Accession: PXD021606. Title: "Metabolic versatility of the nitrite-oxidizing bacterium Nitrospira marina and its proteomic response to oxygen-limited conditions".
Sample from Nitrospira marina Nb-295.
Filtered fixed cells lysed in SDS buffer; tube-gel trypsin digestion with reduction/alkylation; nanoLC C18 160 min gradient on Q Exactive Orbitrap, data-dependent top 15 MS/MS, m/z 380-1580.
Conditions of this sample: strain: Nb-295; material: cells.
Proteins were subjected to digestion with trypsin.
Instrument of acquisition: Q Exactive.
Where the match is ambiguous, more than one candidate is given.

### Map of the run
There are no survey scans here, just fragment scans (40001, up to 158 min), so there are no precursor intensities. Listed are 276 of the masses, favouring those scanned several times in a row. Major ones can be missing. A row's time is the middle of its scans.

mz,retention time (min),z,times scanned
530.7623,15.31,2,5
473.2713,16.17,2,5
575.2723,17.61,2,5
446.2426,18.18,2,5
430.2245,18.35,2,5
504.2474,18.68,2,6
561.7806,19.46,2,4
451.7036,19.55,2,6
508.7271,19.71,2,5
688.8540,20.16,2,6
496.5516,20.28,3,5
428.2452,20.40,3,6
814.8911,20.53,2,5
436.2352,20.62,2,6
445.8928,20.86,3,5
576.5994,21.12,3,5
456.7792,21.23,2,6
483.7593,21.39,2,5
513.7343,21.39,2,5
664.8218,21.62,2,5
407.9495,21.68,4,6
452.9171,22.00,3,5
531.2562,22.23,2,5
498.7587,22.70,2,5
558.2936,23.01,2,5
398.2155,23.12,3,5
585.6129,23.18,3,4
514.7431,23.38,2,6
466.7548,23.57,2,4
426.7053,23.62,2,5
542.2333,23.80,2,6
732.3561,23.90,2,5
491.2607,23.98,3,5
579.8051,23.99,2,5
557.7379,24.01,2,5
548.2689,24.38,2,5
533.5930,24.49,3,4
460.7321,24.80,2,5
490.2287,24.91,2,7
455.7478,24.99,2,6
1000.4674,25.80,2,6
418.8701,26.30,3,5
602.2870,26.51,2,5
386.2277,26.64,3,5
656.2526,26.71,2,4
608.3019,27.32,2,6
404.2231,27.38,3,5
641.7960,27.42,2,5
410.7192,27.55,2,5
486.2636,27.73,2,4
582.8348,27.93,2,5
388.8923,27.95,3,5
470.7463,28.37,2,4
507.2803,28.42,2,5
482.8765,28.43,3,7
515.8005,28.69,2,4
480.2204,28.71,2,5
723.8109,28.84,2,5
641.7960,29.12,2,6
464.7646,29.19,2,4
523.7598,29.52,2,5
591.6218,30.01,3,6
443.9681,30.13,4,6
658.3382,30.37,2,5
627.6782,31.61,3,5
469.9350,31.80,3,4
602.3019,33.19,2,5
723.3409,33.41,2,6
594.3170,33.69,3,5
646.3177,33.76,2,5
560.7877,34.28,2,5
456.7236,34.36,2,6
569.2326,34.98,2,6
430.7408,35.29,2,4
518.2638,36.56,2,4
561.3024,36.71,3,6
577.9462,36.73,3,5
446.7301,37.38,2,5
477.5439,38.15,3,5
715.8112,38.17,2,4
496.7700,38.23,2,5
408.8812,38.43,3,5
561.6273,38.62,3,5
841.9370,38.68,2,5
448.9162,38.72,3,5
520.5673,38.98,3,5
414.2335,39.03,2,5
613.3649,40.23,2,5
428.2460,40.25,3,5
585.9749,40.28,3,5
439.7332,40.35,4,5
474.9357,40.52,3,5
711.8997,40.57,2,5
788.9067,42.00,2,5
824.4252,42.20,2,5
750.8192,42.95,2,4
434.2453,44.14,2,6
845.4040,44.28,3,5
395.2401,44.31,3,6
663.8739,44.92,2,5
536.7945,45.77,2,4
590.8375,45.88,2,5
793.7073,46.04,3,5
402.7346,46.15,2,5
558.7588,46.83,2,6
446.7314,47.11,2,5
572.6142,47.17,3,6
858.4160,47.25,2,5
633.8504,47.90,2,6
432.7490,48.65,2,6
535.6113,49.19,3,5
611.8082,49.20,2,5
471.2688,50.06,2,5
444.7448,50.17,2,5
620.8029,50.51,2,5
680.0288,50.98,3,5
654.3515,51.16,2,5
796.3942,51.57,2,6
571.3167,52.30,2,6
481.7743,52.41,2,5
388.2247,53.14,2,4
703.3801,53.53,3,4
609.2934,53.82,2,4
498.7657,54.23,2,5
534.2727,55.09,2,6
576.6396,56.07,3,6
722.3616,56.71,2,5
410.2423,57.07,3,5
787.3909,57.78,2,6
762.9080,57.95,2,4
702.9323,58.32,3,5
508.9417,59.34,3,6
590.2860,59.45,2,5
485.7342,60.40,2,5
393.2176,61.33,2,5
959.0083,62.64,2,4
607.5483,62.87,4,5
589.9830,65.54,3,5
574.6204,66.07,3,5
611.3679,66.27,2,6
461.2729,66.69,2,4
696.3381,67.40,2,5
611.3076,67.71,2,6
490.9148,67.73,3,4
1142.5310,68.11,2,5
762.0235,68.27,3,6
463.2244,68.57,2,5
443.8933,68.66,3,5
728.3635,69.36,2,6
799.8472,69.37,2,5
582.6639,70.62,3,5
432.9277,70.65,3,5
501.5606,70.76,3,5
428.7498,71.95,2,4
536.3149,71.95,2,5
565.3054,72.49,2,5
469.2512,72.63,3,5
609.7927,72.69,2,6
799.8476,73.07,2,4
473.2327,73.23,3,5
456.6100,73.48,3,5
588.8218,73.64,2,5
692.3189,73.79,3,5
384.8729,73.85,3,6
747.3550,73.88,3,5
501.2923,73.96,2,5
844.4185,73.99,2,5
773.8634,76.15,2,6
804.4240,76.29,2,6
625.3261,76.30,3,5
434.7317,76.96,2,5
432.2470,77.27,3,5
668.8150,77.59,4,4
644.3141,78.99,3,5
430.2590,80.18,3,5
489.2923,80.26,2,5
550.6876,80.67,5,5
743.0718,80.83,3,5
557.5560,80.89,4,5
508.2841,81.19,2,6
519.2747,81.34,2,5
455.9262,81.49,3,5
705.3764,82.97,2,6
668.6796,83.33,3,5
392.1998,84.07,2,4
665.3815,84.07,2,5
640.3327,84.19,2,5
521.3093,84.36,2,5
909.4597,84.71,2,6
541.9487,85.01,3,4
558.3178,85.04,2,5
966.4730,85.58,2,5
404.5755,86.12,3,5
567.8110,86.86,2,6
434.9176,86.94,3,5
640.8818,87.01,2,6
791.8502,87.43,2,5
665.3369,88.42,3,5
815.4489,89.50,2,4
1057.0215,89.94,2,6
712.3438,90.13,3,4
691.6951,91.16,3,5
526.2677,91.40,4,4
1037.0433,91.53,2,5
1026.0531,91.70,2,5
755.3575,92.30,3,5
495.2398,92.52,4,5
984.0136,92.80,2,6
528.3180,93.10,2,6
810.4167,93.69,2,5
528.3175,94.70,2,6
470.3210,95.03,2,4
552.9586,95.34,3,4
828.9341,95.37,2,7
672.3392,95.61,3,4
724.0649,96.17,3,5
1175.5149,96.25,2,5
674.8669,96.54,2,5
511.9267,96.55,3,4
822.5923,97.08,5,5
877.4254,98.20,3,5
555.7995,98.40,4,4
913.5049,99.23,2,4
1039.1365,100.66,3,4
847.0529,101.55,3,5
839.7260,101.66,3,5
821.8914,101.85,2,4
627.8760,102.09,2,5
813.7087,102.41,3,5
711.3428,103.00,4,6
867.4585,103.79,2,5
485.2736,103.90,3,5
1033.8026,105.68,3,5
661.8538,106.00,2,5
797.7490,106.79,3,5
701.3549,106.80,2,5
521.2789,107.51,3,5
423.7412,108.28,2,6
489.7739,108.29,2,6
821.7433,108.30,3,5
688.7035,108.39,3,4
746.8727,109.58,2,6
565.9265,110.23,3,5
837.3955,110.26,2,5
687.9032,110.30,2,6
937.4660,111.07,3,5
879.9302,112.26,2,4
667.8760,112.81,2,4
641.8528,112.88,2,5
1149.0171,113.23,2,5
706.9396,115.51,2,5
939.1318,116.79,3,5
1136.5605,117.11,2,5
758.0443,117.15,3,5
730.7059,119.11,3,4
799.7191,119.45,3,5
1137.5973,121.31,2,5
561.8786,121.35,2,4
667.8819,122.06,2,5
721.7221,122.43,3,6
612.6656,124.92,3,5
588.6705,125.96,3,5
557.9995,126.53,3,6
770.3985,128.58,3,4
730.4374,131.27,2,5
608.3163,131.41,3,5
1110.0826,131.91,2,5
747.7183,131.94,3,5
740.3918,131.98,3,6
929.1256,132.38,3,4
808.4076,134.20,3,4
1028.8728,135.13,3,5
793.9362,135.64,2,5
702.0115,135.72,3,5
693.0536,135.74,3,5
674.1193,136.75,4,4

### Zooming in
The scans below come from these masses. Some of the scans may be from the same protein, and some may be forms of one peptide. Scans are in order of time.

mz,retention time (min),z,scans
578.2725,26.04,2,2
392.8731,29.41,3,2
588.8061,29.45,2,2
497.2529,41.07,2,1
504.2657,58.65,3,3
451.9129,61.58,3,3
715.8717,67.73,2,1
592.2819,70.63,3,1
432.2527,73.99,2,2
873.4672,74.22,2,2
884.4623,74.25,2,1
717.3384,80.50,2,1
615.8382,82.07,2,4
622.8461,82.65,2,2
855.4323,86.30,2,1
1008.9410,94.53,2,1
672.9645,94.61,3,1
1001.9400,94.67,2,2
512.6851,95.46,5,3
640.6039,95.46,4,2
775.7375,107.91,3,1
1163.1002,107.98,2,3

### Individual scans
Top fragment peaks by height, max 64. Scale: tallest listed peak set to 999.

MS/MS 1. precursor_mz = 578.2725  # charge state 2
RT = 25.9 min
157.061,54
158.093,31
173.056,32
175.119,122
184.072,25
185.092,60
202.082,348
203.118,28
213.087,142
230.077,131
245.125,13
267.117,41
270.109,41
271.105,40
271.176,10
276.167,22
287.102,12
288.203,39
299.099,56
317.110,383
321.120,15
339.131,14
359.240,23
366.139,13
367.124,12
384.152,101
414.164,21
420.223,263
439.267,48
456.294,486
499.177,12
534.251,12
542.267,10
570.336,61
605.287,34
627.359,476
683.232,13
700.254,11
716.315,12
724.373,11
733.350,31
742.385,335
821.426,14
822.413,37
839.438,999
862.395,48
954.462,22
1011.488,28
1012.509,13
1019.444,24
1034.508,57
Fragment matches:
y6+ 742.385
y7+ +P 839.438
y7++ 420.223
y8+ +D 954.462
b2+ +SN 202.082
b3+ +D 317.110
b4+ +P 414.164
b5+ +K 542.267
y6-H2O+ 724.373
y7-H2O+ 821.426
y7-NH3+ 822.413
b2-H2O+ 184.072
b3-H2O+ 299.099
int(DP-CO) 185.092
int(DP) 213.087
int(ND) 230.077
First choice: SNDPKTFAEF
Est. probability: 45%

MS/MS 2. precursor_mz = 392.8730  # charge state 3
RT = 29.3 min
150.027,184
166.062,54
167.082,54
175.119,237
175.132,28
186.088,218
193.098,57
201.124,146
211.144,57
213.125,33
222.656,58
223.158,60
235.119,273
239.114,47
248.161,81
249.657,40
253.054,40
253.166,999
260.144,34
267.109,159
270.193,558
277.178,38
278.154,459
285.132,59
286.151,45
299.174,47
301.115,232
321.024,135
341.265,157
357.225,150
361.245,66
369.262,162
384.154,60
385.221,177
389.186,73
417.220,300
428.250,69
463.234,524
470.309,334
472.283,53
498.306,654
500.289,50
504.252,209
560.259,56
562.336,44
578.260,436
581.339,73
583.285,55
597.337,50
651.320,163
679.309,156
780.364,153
Fragment matches:
y2+ +MK 278.154
y4+ +GQ 463.234
y5+ +D 578.260
y6+ +T 679.309
b2+ +IR 270.193
b3+ +V 369.262
b4+ +E 498.306
b4++ 249.657
y2-H2O+ 260.144
y3-NH3+ 389.186
b2-NH3+ 253.166
b5-H2O+ 581.339
a3+ 341.265
a4+ 470.309
int(GQ) 186.088
int(DGQ) 301.115
int(RVE) 385.221
First choice: IRVETDGQMK
Est. probability: 99%

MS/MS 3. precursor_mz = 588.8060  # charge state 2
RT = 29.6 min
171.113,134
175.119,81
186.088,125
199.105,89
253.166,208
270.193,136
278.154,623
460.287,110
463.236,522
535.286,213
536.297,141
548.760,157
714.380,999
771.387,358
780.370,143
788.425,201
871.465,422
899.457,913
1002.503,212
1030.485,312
Same neutral mass as scan 2, at another charge and at about the same time. The peaks in common include scan 2's b2+, y2+ and y4+.
Fragment matches:
y2+ +MK 278.154
y4+ +GQ 463.236
b2+ +IR 270.193
b6+ 714.380
b8+ +GQ 899.457
b2-NH3+ 253.166
a8+ 871.465
int(GQ) 186.088
First choice: IRVETDGQMK
Est. probability: 99%

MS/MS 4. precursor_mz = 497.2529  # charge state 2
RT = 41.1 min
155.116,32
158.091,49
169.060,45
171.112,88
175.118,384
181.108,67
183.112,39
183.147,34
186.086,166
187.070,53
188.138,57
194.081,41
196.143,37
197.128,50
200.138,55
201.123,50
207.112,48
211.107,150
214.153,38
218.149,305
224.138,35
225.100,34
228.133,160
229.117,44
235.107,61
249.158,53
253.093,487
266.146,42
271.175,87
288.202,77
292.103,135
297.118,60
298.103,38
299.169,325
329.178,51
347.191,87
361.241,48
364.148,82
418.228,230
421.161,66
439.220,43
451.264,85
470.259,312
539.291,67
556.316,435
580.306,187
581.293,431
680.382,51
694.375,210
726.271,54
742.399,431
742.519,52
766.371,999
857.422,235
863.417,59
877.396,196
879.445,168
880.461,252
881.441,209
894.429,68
Fragment matches:
y1+ +R 175.118
y2+ +L 288.202
y3+ +Y 451.264
y4+ +E 580.306
y6+ +GE 766.371
y7+ +Q 894.429
b2+ +VQ 228.133
y1-NH3+ 158.091
y2-NH3+ 271.175
y7-NH3+ 877.396
b2-NH3+ 211.107
a2+ 200.138
First choice: VQGEEYLR
Est. probability: 99%

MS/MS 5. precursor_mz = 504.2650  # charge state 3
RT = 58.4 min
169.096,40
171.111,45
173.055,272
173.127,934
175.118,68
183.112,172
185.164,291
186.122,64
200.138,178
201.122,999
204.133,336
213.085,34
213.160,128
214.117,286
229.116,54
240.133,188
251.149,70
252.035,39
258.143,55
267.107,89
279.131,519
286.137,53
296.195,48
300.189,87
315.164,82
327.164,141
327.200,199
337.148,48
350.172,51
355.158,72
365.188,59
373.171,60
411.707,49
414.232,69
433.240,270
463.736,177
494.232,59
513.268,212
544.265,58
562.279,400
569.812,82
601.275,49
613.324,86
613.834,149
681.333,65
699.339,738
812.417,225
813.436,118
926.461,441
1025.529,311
Fragment matches: nothing assigned
First choice: no confident match

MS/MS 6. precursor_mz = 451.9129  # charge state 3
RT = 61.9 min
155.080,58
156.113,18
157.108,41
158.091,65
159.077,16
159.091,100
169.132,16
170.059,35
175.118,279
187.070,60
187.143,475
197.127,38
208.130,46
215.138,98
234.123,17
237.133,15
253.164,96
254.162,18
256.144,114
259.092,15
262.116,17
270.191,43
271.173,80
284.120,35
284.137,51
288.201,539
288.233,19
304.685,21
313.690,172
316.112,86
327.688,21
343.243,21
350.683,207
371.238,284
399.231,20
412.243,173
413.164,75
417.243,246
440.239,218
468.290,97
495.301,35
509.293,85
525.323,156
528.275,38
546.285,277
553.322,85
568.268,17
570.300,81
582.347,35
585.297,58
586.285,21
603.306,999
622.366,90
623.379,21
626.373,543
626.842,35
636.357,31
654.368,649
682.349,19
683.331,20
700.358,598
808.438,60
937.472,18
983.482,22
Fragment matches: nothing assigned
First choice: not identified

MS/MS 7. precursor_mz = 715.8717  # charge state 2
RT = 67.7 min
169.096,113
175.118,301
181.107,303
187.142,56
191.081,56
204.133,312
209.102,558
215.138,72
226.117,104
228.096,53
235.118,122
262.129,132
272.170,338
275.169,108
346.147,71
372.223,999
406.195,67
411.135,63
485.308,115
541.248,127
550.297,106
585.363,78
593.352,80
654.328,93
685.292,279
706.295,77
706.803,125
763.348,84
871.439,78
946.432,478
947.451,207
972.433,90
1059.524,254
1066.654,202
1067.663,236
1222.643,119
Fragment matches:
y2+ +GK 204.133
y3+ +A 275.169
y4+ +P 372.223
y5+ +I 485.308
y12+ 1222.643
b2+ +HA 209.102
b6+ 541.248
b7+ +I 654.328
b9+ +YE 946.432
b10+ +I 1059.524
b3-H2O+ 262.129
a2+ 181.107
int(PA) 169.096
int(PAG) 226.117
int(IYE) 406.195
First choice: HAAGGFIYEIPAGK
Est. probability: 99%

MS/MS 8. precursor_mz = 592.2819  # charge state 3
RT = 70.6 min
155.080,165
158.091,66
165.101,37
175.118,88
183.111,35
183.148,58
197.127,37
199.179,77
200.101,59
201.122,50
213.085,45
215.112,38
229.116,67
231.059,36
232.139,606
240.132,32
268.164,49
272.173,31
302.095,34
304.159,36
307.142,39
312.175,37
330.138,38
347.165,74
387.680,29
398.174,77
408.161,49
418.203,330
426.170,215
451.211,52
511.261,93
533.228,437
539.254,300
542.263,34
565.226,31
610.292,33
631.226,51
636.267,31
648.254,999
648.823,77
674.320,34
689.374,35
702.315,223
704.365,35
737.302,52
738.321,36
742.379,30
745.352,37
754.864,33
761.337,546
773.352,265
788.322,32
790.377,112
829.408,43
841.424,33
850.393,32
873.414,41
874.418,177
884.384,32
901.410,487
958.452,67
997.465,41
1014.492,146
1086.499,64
Fragment matches: nothing assigned
First choice: no confident match

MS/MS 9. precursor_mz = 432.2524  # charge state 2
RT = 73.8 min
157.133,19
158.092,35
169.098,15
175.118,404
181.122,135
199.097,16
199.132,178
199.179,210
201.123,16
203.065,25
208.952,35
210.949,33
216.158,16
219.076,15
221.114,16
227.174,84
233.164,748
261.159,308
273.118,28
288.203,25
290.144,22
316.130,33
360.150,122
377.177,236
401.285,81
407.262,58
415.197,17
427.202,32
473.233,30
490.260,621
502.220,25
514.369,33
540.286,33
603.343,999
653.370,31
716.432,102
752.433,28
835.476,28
Fragment matches:
y1+ +R 175.118
y2+ +D 290.144
y3+ +S 377.177
y4+ +L 490.260
y5+ +I 603.343
y6+ +L 716.432
b2+ +FL 261.159
y1-NH3+ 158.092
y2-NH3+ 273.118
y3-NH3+ 360.150
y4-NH3+ 473.233
a2+ 233.164
int(LI-CO) 199.179
int(LS) 201.123
int(SD) 203.065
int(LI) 227.174
First choice: FLILSDR
Est. probability: 99%

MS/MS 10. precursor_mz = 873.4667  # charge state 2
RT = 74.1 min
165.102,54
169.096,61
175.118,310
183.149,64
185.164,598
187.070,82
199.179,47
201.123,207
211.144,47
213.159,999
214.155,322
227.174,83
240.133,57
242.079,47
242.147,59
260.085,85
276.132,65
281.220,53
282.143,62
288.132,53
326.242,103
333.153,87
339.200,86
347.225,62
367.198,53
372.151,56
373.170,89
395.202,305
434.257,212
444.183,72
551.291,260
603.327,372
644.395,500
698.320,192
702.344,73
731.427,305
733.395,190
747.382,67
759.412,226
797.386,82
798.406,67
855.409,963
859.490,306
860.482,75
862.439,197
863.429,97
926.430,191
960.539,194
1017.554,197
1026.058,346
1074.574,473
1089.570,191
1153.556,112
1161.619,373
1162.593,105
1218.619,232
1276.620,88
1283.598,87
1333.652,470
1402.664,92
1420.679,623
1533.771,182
Fragment matches:
y3+ +SIK 347.225
y4+ +S 434.257
y6+ +PL 644.395
y7+ +S 731.427
y9+ +GA 859.490
y10+ +T 960.539
y11+ +G 1017.554
y12+ +G 1074.574
y13+ +S 1161.619
y14+ +D 1276.620
y15+ +G 1333.652
y16+ +S 1420.679
y17+ +I 1533.771
b2+ +VL 213.159
b3+ +I 326.242
y16-H2O+ 1402.664
a2+ 185.164
int(PL-CO) 183.149
int(LI-CO) 199.179
int(IS) 201.123
int(PL) 211.144
int(LI) 227.174
int(SGD) 260.085
int(ISGD) 373.170
First choice: VLISGDSGGTGASPLSSIK
Est. probability: 99%

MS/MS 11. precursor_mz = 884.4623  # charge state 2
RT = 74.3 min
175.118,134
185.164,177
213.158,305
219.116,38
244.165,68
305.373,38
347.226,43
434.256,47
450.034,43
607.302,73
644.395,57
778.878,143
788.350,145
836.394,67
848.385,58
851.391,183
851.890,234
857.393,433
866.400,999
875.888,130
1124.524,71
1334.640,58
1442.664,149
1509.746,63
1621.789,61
Fragment matches:
y3+ +SIK 347.226
y4+ +S 434.256
y6+ +PL 644.395
y16+ 1442.664
b2+ +VL 213.158
b6+ 607.302
b13+ 1124.524
b15+ +PL 1334.640
b18+ +SSI 1621.789
a2+ 185.164
First choice: VLISGDSGGTGASPLSSIK and a sodium ion in place of a proton (+21.982 Da), position not fixed by the fragments
Est. probability: 40%

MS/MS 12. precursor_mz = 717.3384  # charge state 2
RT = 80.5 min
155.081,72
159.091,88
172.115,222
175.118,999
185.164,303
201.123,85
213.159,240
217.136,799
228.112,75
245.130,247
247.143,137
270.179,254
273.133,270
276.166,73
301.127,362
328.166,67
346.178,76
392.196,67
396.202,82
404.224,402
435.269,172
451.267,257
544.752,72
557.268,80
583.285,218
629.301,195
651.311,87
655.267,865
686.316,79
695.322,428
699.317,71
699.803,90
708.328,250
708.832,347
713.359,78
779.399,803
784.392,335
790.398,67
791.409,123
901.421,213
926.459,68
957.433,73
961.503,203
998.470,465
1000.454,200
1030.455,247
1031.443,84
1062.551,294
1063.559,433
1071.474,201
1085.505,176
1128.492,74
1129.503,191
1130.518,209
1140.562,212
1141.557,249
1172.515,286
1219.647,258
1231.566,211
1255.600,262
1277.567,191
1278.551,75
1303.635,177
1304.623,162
Fragment matches: nothing assigned
First choice: none found

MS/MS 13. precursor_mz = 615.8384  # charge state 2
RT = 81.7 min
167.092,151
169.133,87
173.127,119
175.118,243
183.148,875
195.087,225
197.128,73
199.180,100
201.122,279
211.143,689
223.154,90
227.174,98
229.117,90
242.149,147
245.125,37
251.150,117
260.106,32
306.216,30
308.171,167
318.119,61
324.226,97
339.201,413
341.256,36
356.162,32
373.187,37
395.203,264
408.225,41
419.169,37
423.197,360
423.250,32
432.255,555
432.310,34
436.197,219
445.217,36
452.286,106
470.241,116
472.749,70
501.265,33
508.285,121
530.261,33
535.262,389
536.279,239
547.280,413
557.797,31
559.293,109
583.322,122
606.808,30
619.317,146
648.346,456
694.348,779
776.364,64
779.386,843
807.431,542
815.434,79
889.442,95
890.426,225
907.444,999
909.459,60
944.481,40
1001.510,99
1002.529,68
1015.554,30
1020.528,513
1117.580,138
Fragment matches:
y1+ +R 175.118
y3+ +TC[Carbamidomethyl] 436.197
y4+ +V 535.262
y5+ +I 648.346
y6+ +M 779.386
y7+ +Q 907.444
y8+ +I 1020.528
y9+ +P 1117.580
y9++ 559.293
b2+ +LP 211.143
b3+ +I 324.226
b4+ +Q 452.286
b5+ +M 583.322
y2-NH3+ 318.119
y3-NH3+ 419.169
y7-H2O+ 889.442
y7-NH3+ 890.426
y7-H2O++ 445.217
b3-H2O+ 306.216
a2+ 183.148
int(VT-CO) 173.127
int(VT) 201.122
int(IQ) 242.149
int(QM) 260.106
int(PIQ) 339.201
int(IQM) 373.187
int(PIQM) 470.241
First choice: LPIQMIVTC[Carbamidomethyl]R
Est. probability: 99%

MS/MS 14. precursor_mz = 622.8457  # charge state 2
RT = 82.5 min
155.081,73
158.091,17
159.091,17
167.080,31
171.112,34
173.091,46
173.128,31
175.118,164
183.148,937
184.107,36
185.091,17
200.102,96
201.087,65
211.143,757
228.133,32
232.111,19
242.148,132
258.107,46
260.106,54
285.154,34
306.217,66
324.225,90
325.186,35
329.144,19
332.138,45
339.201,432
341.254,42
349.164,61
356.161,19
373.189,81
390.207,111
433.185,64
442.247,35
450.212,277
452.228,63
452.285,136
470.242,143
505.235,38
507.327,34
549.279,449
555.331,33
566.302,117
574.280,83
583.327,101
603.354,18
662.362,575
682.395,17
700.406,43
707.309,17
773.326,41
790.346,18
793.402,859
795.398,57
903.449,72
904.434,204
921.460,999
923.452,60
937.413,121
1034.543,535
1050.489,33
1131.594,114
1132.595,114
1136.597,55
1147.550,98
Relative to scan 13, this peptide measures about 14.01 Da heavier. The peaks in common include that scan's b2+, b3+, b4+, b5+ and y1+. Shifted by that mass: scan 13's y3+ to 450.212, y4+ to 549.279, y5+ to 662.362, y6+ to 793.402, y7+ to 921.460.
Fragment matches:
y1+ +R 175.118
y2+ +C[Propionamide] 349.164
y3+ +T 450.212
y4+ +V 549.279
y5+ +I 662.362
y6+ +M 793.402
y7+ +Q 921.460
y8+ +I 1034.543
y9+ +P 1131.594
y9++ 566.302
b2+ +LP 211.143
b3+ +I 324.225
b4+ +Q 452.285
b5+ +M 583.327
y1-NH3+ 158.091
y2-NH3+ 332.138
y3-NH3+ 433.185
y7-H2O+ 903.449
y7-NH3+ 904.434
y7-H2O++ 452.228
b3-H2O+ 306.217
a2+ 183.148
a5+ 555.331
int(QM-CO) 232.111
int(IQ) 242.148
int(QM) 260.106
int(PIQ) 339.201
int(IQM) 373.189
int(PIQM) 470.242
int(PIQMIV) 682.395
y9+ iso1 1132.595
First choice: LPIQMIVTC[Propionamide]R
Est. probability: 90%

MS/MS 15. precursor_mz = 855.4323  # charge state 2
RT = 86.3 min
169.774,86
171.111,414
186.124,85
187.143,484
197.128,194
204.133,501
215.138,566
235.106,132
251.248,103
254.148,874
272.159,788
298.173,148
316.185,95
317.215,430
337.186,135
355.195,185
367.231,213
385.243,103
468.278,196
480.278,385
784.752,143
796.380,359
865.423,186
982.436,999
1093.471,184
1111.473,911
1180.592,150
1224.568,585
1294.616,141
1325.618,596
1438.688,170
Fragment matches:
y2+ +GK 204.133
y3+ +L 317.215
y4+ +Y 480.278
y7+ +SND 796.380
y9+ +GE 982.436
y10+ +E 1111.473
y11+ +L 1224.568
y12+ +T 1325.618
y13+ +L 1438.688
b2+ +GI 171.111
b3+ +T 272.159
b4+ +L 385.243
y2-H2O+ 186.124
y10-H2O+ 1093.471
b3-H2O+ 254.148
b4-H2O+ 367.231
b5-H2O+ 468.278
int(IT-CO) 187.143
int(IT-H2O) 197.128
int(IT) 215.138
int(TLT-H2O) 298.173
int(TLT) 316.185
First choice: GITLTLEGESNDYLGK
Est. probability: 99%

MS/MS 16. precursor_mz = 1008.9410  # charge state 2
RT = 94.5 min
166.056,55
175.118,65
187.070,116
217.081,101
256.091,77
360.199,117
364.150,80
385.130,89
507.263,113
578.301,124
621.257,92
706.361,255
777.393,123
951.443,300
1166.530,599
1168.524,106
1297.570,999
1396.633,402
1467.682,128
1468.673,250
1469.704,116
Fragment matches:
y1+ +R 175.118
y4+ +GGA 360.199
y5+ +F 507.263
y6+ +A 578.301
y8+ +GA 706.361
y9+ +A 777.393
y10+ +C[Propionamide] 951.443
y12+ +SQ 1166.530
y13+ +M 1297.570
y14+ +V 1396.633
y15+ +A 1467.682
b2+ +GE 187.070
b6+ 621.257
b3-H2O+ 256.091
b4-H2O+ 385.130
int(ES) 217.081
int(SEF) 364.150
First choice: GESEFAVMSQC[Propionamide]AGAAFGGAR
Est. probability: 90%

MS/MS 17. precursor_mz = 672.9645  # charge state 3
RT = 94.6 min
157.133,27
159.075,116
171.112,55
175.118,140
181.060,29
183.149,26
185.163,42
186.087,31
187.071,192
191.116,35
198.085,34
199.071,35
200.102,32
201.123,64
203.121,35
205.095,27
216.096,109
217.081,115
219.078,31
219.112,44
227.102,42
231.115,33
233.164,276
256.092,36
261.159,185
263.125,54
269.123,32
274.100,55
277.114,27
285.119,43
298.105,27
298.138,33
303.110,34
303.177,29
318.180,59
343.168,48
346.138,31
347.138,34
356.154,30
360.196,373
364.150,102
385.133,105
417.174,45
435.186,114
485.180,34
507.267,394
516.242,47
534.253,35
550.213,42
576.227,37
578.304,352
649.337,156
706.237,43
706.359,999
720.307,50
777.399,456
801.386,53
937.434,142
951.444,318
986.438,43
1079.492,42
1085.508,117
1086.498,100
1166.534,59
Same neutral mass as scan 16, in a different charge state and at about the same time. Shared peaks include that scan's y1+, y4+, y5+, y6+, y8+, y9+, y10+ and y12+.
Fragment matches:
y1+ +R 175.118
y3+ +GA 303.177
y4+ +G 360.196
y5+ +F 507.267
y6+ +A 578.304
y7+ +A 649.337
y8+ +G 706.359
y9+ +A 777.399
y10+ +C[Propionamide] 951.444
y11+ +Q 1079.492
y12+ +S 1166.534
b2+ +GE 187.071
b3+ +S 274.100
b5+ +EF 550.213
b7+ +AV 720.307
y4-NH3+ 343.168
b3-H2O+ 256.092
b4-H2O+ 385.133
a2+ 159.075
int(AV) 171.112
int(GGA) 186.087
int(FA-CO) 191.116
int(SQ-H2O) 198.085
int(ES-H2O) 199.071
int(AGA) 200.102
int(VM-CO) 203.121
int(FG) 205.095
int(SQ) 216.096
int(ES) 217.081
int(MS) 219.078
int(FA) 219.112
int(VM) 231.115
int(QC[Propionamide]) 303.110
int(FAV) 318.180
int(SEF-H2O) 346.138
int(MSQ) 347.138
int(SEF) 364.150
int(SEFA) 435.186
First choice: GESEFAVMSQC[Propionamide]AGAAFGGAR
Est. probability: 90%

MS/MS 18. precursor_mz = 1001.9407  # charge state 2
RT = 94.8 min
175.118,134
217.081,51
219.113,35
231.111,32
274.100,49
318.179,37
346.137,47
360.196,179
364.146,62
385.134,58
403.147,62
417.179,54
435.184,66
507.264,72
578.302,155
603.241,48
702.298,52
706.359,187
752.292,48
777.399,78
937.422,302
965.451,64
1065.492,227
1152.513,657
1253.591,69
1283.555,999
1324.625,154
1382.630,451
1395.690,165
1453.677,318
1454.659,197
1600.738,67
Compared with scan 16, this peptide measures about 14.00 Da lighter. The peaks in common include that scan's y1+, y4+, y5+, y6+, y8+ and y9+. Moved by the same mass: scan 16's y10+ to 937.422, y12+ to 1152.513, y13+ to 1283.555, y14+ to 1382.630, y15+ to 1453.677.
Fragment matches:
y1+ +R 175.118
y4+ +GGA 360.196
y5+ +F 507.264
y6+ +A 578.302
y8+ +GA 706.359
y9+ +A 777.399
y10+ +C[Carbamidomethyl] 937.422
y11+ +Q 1065.492
y12+ +S 1152.513
y13+ +M 1283.555
y14+ +V 1382.630
y15+ +A 1453.677
y16+ +F 1600.738
b3+ +GES 274.100
b4+ +E 403.147
b4-H2O+ 385.134
b6-H2O+ 603.241
b7-H2O+ 702.298
int(ES) 217.081
int(FA) 219.113
int(FAV) 318.179
int(SEF-H2O) 346.137
int(SEF) 364.146
int(SEFA) 435.184
First choice: GESEFAVMSQC[Carbamidomethyl]AGAAFGGAR
Est. probability: 99%

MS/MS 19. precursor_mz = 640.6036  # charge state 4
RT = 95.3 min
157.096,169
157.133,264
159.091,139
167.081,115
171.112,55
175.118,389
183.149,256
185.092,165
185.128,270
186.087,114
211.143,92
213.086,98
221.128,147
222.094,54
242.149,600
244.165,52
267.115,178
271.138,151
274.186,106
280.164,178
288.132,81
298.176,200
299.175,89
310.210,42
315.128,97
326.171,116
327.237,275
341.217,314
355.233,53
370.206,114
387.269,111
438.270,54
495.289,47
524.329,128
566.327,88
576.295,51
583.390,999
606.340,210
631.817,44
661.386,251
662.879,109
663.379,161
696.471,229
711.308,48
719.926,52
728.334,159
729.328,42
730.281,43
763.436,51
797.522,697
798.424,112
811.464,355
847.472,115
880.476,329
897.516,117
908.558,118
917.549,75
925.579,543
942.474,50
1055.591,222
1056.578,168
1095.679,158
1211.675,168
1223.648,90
Fragment matches:
y1+ +R 175.118
y2+ +V 274.186
y3+ +L 387.269
y4+ +H 524.329
y5+ +H 661.386
y9+ 1055.591
y11+ +GV 1211.675
y11++ 606.340
y12++ +L 662.879
y15++ +PSL 811.464
b2+ +GV 157.096
b3+ +N 271.138
b7+ 728.334
b7-NH3+ 711.308
int(VAA) 242.149
int(IPS-H2O) 280.164
int(IPS) 298.176
int(NAE) 315.128
int(LGVA) 341.217
Imm-W 159.091
y12++ iso1 663.379
First choice: GVNAEWAPIPSLLGVAAVH[Oxidation]HHLVR
Est. probability: 45%

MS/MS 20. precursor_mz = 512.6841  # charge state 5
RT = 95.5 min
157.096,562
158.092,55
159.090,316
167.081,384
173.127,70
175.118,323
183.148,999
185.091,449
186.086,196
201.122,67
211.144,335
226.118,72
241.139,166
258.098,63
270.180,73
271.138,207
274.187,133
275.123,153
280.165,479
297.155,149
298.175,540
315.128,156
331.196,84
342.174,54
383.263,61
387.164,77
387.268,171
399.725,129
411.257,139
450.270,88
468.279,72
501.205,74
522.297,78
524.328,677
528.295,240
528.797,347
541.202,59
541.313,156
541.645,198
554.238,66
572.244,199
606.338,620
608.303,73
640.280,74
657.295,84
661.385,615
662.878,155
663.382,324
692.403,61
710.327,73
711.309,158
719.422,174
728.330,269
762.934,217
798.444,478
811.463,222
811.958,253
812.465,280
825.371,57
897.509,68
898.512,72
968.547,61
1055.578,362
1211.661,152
Fragment matches: nothing assigned
First choice: unknown

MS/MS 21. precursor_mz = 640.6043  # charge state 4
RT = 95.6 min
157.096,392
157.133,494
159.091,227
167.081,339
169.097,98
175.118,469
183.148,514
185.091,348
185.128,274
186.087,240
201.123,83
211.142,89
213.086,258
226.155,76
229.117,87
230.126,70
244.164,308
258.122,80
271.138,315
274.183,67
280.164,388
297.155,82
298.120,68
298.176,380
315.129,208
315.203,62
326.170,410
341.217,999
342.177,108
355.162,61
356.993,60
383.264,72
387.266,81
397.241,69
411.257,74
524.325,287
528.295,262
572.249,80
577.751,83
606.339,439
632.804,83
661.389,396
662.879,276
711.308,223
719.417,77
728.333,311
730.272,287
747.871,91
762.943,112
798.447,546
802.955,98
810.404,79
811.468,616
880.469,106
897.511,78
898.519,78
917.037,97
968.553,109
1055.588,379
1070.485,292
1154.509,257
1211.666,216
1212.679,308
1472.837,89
Fragment matches: nothing assigned
First choice: no reliable match

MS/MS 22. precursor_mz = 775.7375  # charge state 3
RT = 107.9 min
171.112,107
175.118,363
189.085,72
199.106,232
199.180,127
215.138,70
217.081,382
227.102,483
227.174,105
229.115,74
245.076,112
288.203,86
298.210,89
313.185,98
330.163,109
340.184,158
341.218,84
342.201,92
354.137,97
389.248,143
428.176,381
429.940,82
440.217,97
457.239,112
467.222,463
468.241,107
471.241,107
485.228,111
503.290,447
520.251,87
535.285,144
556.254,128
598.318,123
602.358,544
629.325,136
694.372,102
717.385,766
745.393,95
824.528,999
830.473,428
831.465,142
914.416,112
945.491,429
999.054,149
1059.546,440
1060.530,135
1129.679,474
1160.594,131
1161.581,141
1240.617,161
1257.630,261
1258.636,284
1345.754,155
Fragment matches:
y1+ +R 175.118
y2+ +L 288.203
y3+ +T 389.248
y4+ +N 503.290
y5+ +V 602.358
y6+ +D 717.385
y7+ +L 830.473
y8+ +D 945.491
y9+ +N 1059.546
y10+ +T 1160.594
y11+ +P 1257.630
y11++ 629.325
b5+ 485.228
b6+ +I 598.318
y11-NH3+ 1240.617
b4-H2O+ 354.137
b5-H2O+ 467.222
b7-NH3+ 694.372
a5+ 457.239
int(PT-CO) 171.112
int(PT) 199.106
int(LI-CO) 199.180
int(TL) 215.138
int(DE-CO) 217.081
int(EP) 227.102
int(LI) 227.174
int(LD) 229.115
int(DE) 245.076
int(NLI) 341.218
int(ILD) 342.201
int(PTND) 428.176
int(ILDE) 471.241
y11+ iso1 1258.636
First choice: EGANLIILDEPTNDLDVNTLR
Est. probability: 99%

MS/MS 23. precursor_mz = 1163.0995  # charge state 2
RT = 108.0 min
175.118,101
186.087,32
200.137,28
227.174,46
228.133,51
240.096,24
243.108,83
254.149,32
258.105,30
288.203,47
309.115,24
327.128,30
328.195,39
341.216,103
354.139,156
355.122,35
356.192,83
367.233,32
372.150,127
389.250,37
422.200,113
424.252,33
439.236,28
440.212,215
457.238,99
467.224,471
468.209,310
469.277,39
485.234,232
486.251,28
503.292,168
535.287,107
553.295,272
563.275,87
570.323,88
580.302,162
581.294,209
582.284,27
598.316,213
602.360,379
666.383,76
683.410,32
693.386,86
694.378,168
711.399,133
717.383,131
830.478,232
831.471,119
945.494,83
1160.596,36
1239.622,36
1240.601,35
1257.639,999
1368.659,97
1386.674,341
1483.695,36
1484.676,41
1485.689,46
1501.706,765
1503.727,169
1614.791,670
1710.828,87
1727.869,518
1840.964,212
Same neutral mass as scan 22, in a different charge state and at about the same time. Shared peaks include scan 22's y3+, y4+, y5+, y6+, y7+, y8+, y10+ and y11+.
Fragment matches:
y1+ +R 175.118
y2+ +L 288.203
y3+ +T 389.250
y4+ +N 503.292
y5+ +V 602.360
y6+ +D 717.383
y7+ +L 830.478
y8+ +D 945.494
y10+ +TN 1160.596
y11+ +P 1257.639
y12+ +E 1386.674
y13+ +D 1501.706
y14+ +L 1614.791
y15+ +I 1727.869
y16+ +I 1840.964
b3+ +EGA 258.105
b4+ +N 372.150
b5+ +L 485.234
b6+ +I 598.316
b7+ +I 711.399
y11-H2O+ 1239.622
y11-NH3+ 1240.601
y12-H2O+ 1368.659
y13-H2O+ 1483.695
y13-NH3+ 1484.676
y15-NH3+ 1710.828
b3-H2O+ 240.096
b4-H2O+ 354.139
b4-NH3+ 355.122
b5-H2O+ 467.224
b5-NH3+ 468.209
b6-H2O+ 580.302
b6-NH3+ 581.294
b7-H2O+ 693.386
b7-NH3+ 694.378
a5+ 457.238
a6+ 570.323
a7+ 683.410
int(AN) 186.087
int(NL-CO) 200.137
int(LI) 227.174
int(NL) 228.133
int(GAN) 243.108
int(NLI) 341.216
int(GANL) 356.192
y13-NH3+ iso1 1485.689
First choice: EGANLIILDEPTNDLDVNTLR
Est. probability: 99%

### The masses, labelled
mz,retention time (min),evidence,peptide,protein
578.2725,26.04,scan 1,SNDPKTFAEF (only a guess),"a variant or close relative of gltB, if the peptide is right"
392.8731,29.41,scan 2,IRVETDGQMK,gltB
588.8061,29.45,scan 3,IRVETDGQMK,gltB
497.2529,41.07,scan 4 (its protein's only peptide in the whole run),VQGEEYLR,NAD-dependent epimerase/dehydratase (A0ABM8QCR7) (rests on one peptide)
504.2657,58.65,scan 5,unlabelled,-
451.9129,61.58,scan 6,unlabelled,-
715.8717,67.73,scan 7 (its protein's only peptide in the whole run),HAAGGFIYEIPAGK,nudF (rests on one peptide)
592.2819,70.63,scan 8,unlabelled,-
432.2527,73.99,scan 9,FLILSDR,gltB
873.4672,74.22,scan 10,VLISGDSGGTGASPLSSIK,gltB
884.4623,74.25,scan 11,VLISGDSGGTGASPLSSIK with a sodium ion in place of a proton (+21.982 Da) (unlocalised) (only a guess),"gltB, if the peptide is right"
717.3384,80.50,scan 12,unlabelled,-
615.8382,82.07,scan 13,LPIQMIVTC[Carbamidomethyl]R,"Pyruvate:ferredoxin oxidoreductase, alpha subunit (A0ABM8QEV7)"
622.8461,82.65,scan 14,LPIQMIVTC[Propionamide]R,"Pyruvate:ferredoxin oxidoreductase, alpha subunit (A0ABM8QEV7)"
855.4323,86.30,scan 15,GITLTLEGESNDYLGK,a variant or close relative of gltB
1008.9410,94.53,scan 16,GESEFAVMSQC[Propionamide]AGAAFGGAR,"Pyruvate:ferredoxin oxidoreductase, alpha subunit (A0ABM8QEV7)"
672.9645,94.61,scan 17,GESEFAVMSQC[Propionamide]AGAAFGGAR,"Pyruvate:ferredoxin oxidoreductase, alpha subunit (A0ABM8QEV7)"
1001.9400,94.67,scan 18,GESEFAVMSQC[Carbamidomethyl]AGAAFGGAR,"Pyruvate:ferredoxin oxidoreductase, alpha subunit (A0ABM8QEV7)"
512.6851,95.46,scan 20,unlabelled,-
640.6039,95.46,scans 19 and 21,GVNAEWAPIPSLLGVAAVH[Oxidation]HHLVR (only a guess),"gltB, if the peptide is right"
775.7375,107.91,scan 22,EGANLIILDEPTNDLDVNTLR,ettA
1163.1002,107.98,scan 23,EGANLIILDEPTNDLDVNTLR,ettA

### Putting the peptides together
- Scans 2, 3, 9, 10 and 15: 4 peptides of Glutamate synthase subunit GltB (gltB, A0ABM8RF61, Nitrospira defluvii) or of its close relatives. Scans 1, 11 and 19 may belong here too.
- Scans 13, 14, 16, 17 and 18: 2 peptides of Pyruvate:ferredoxin oxidoreductase, alpha subunit (NSPZN2_10338, A0ABM8QEV7, Nitrospira defluvii). These scans cover residues 83-102 and 127-136 of its 403 residues.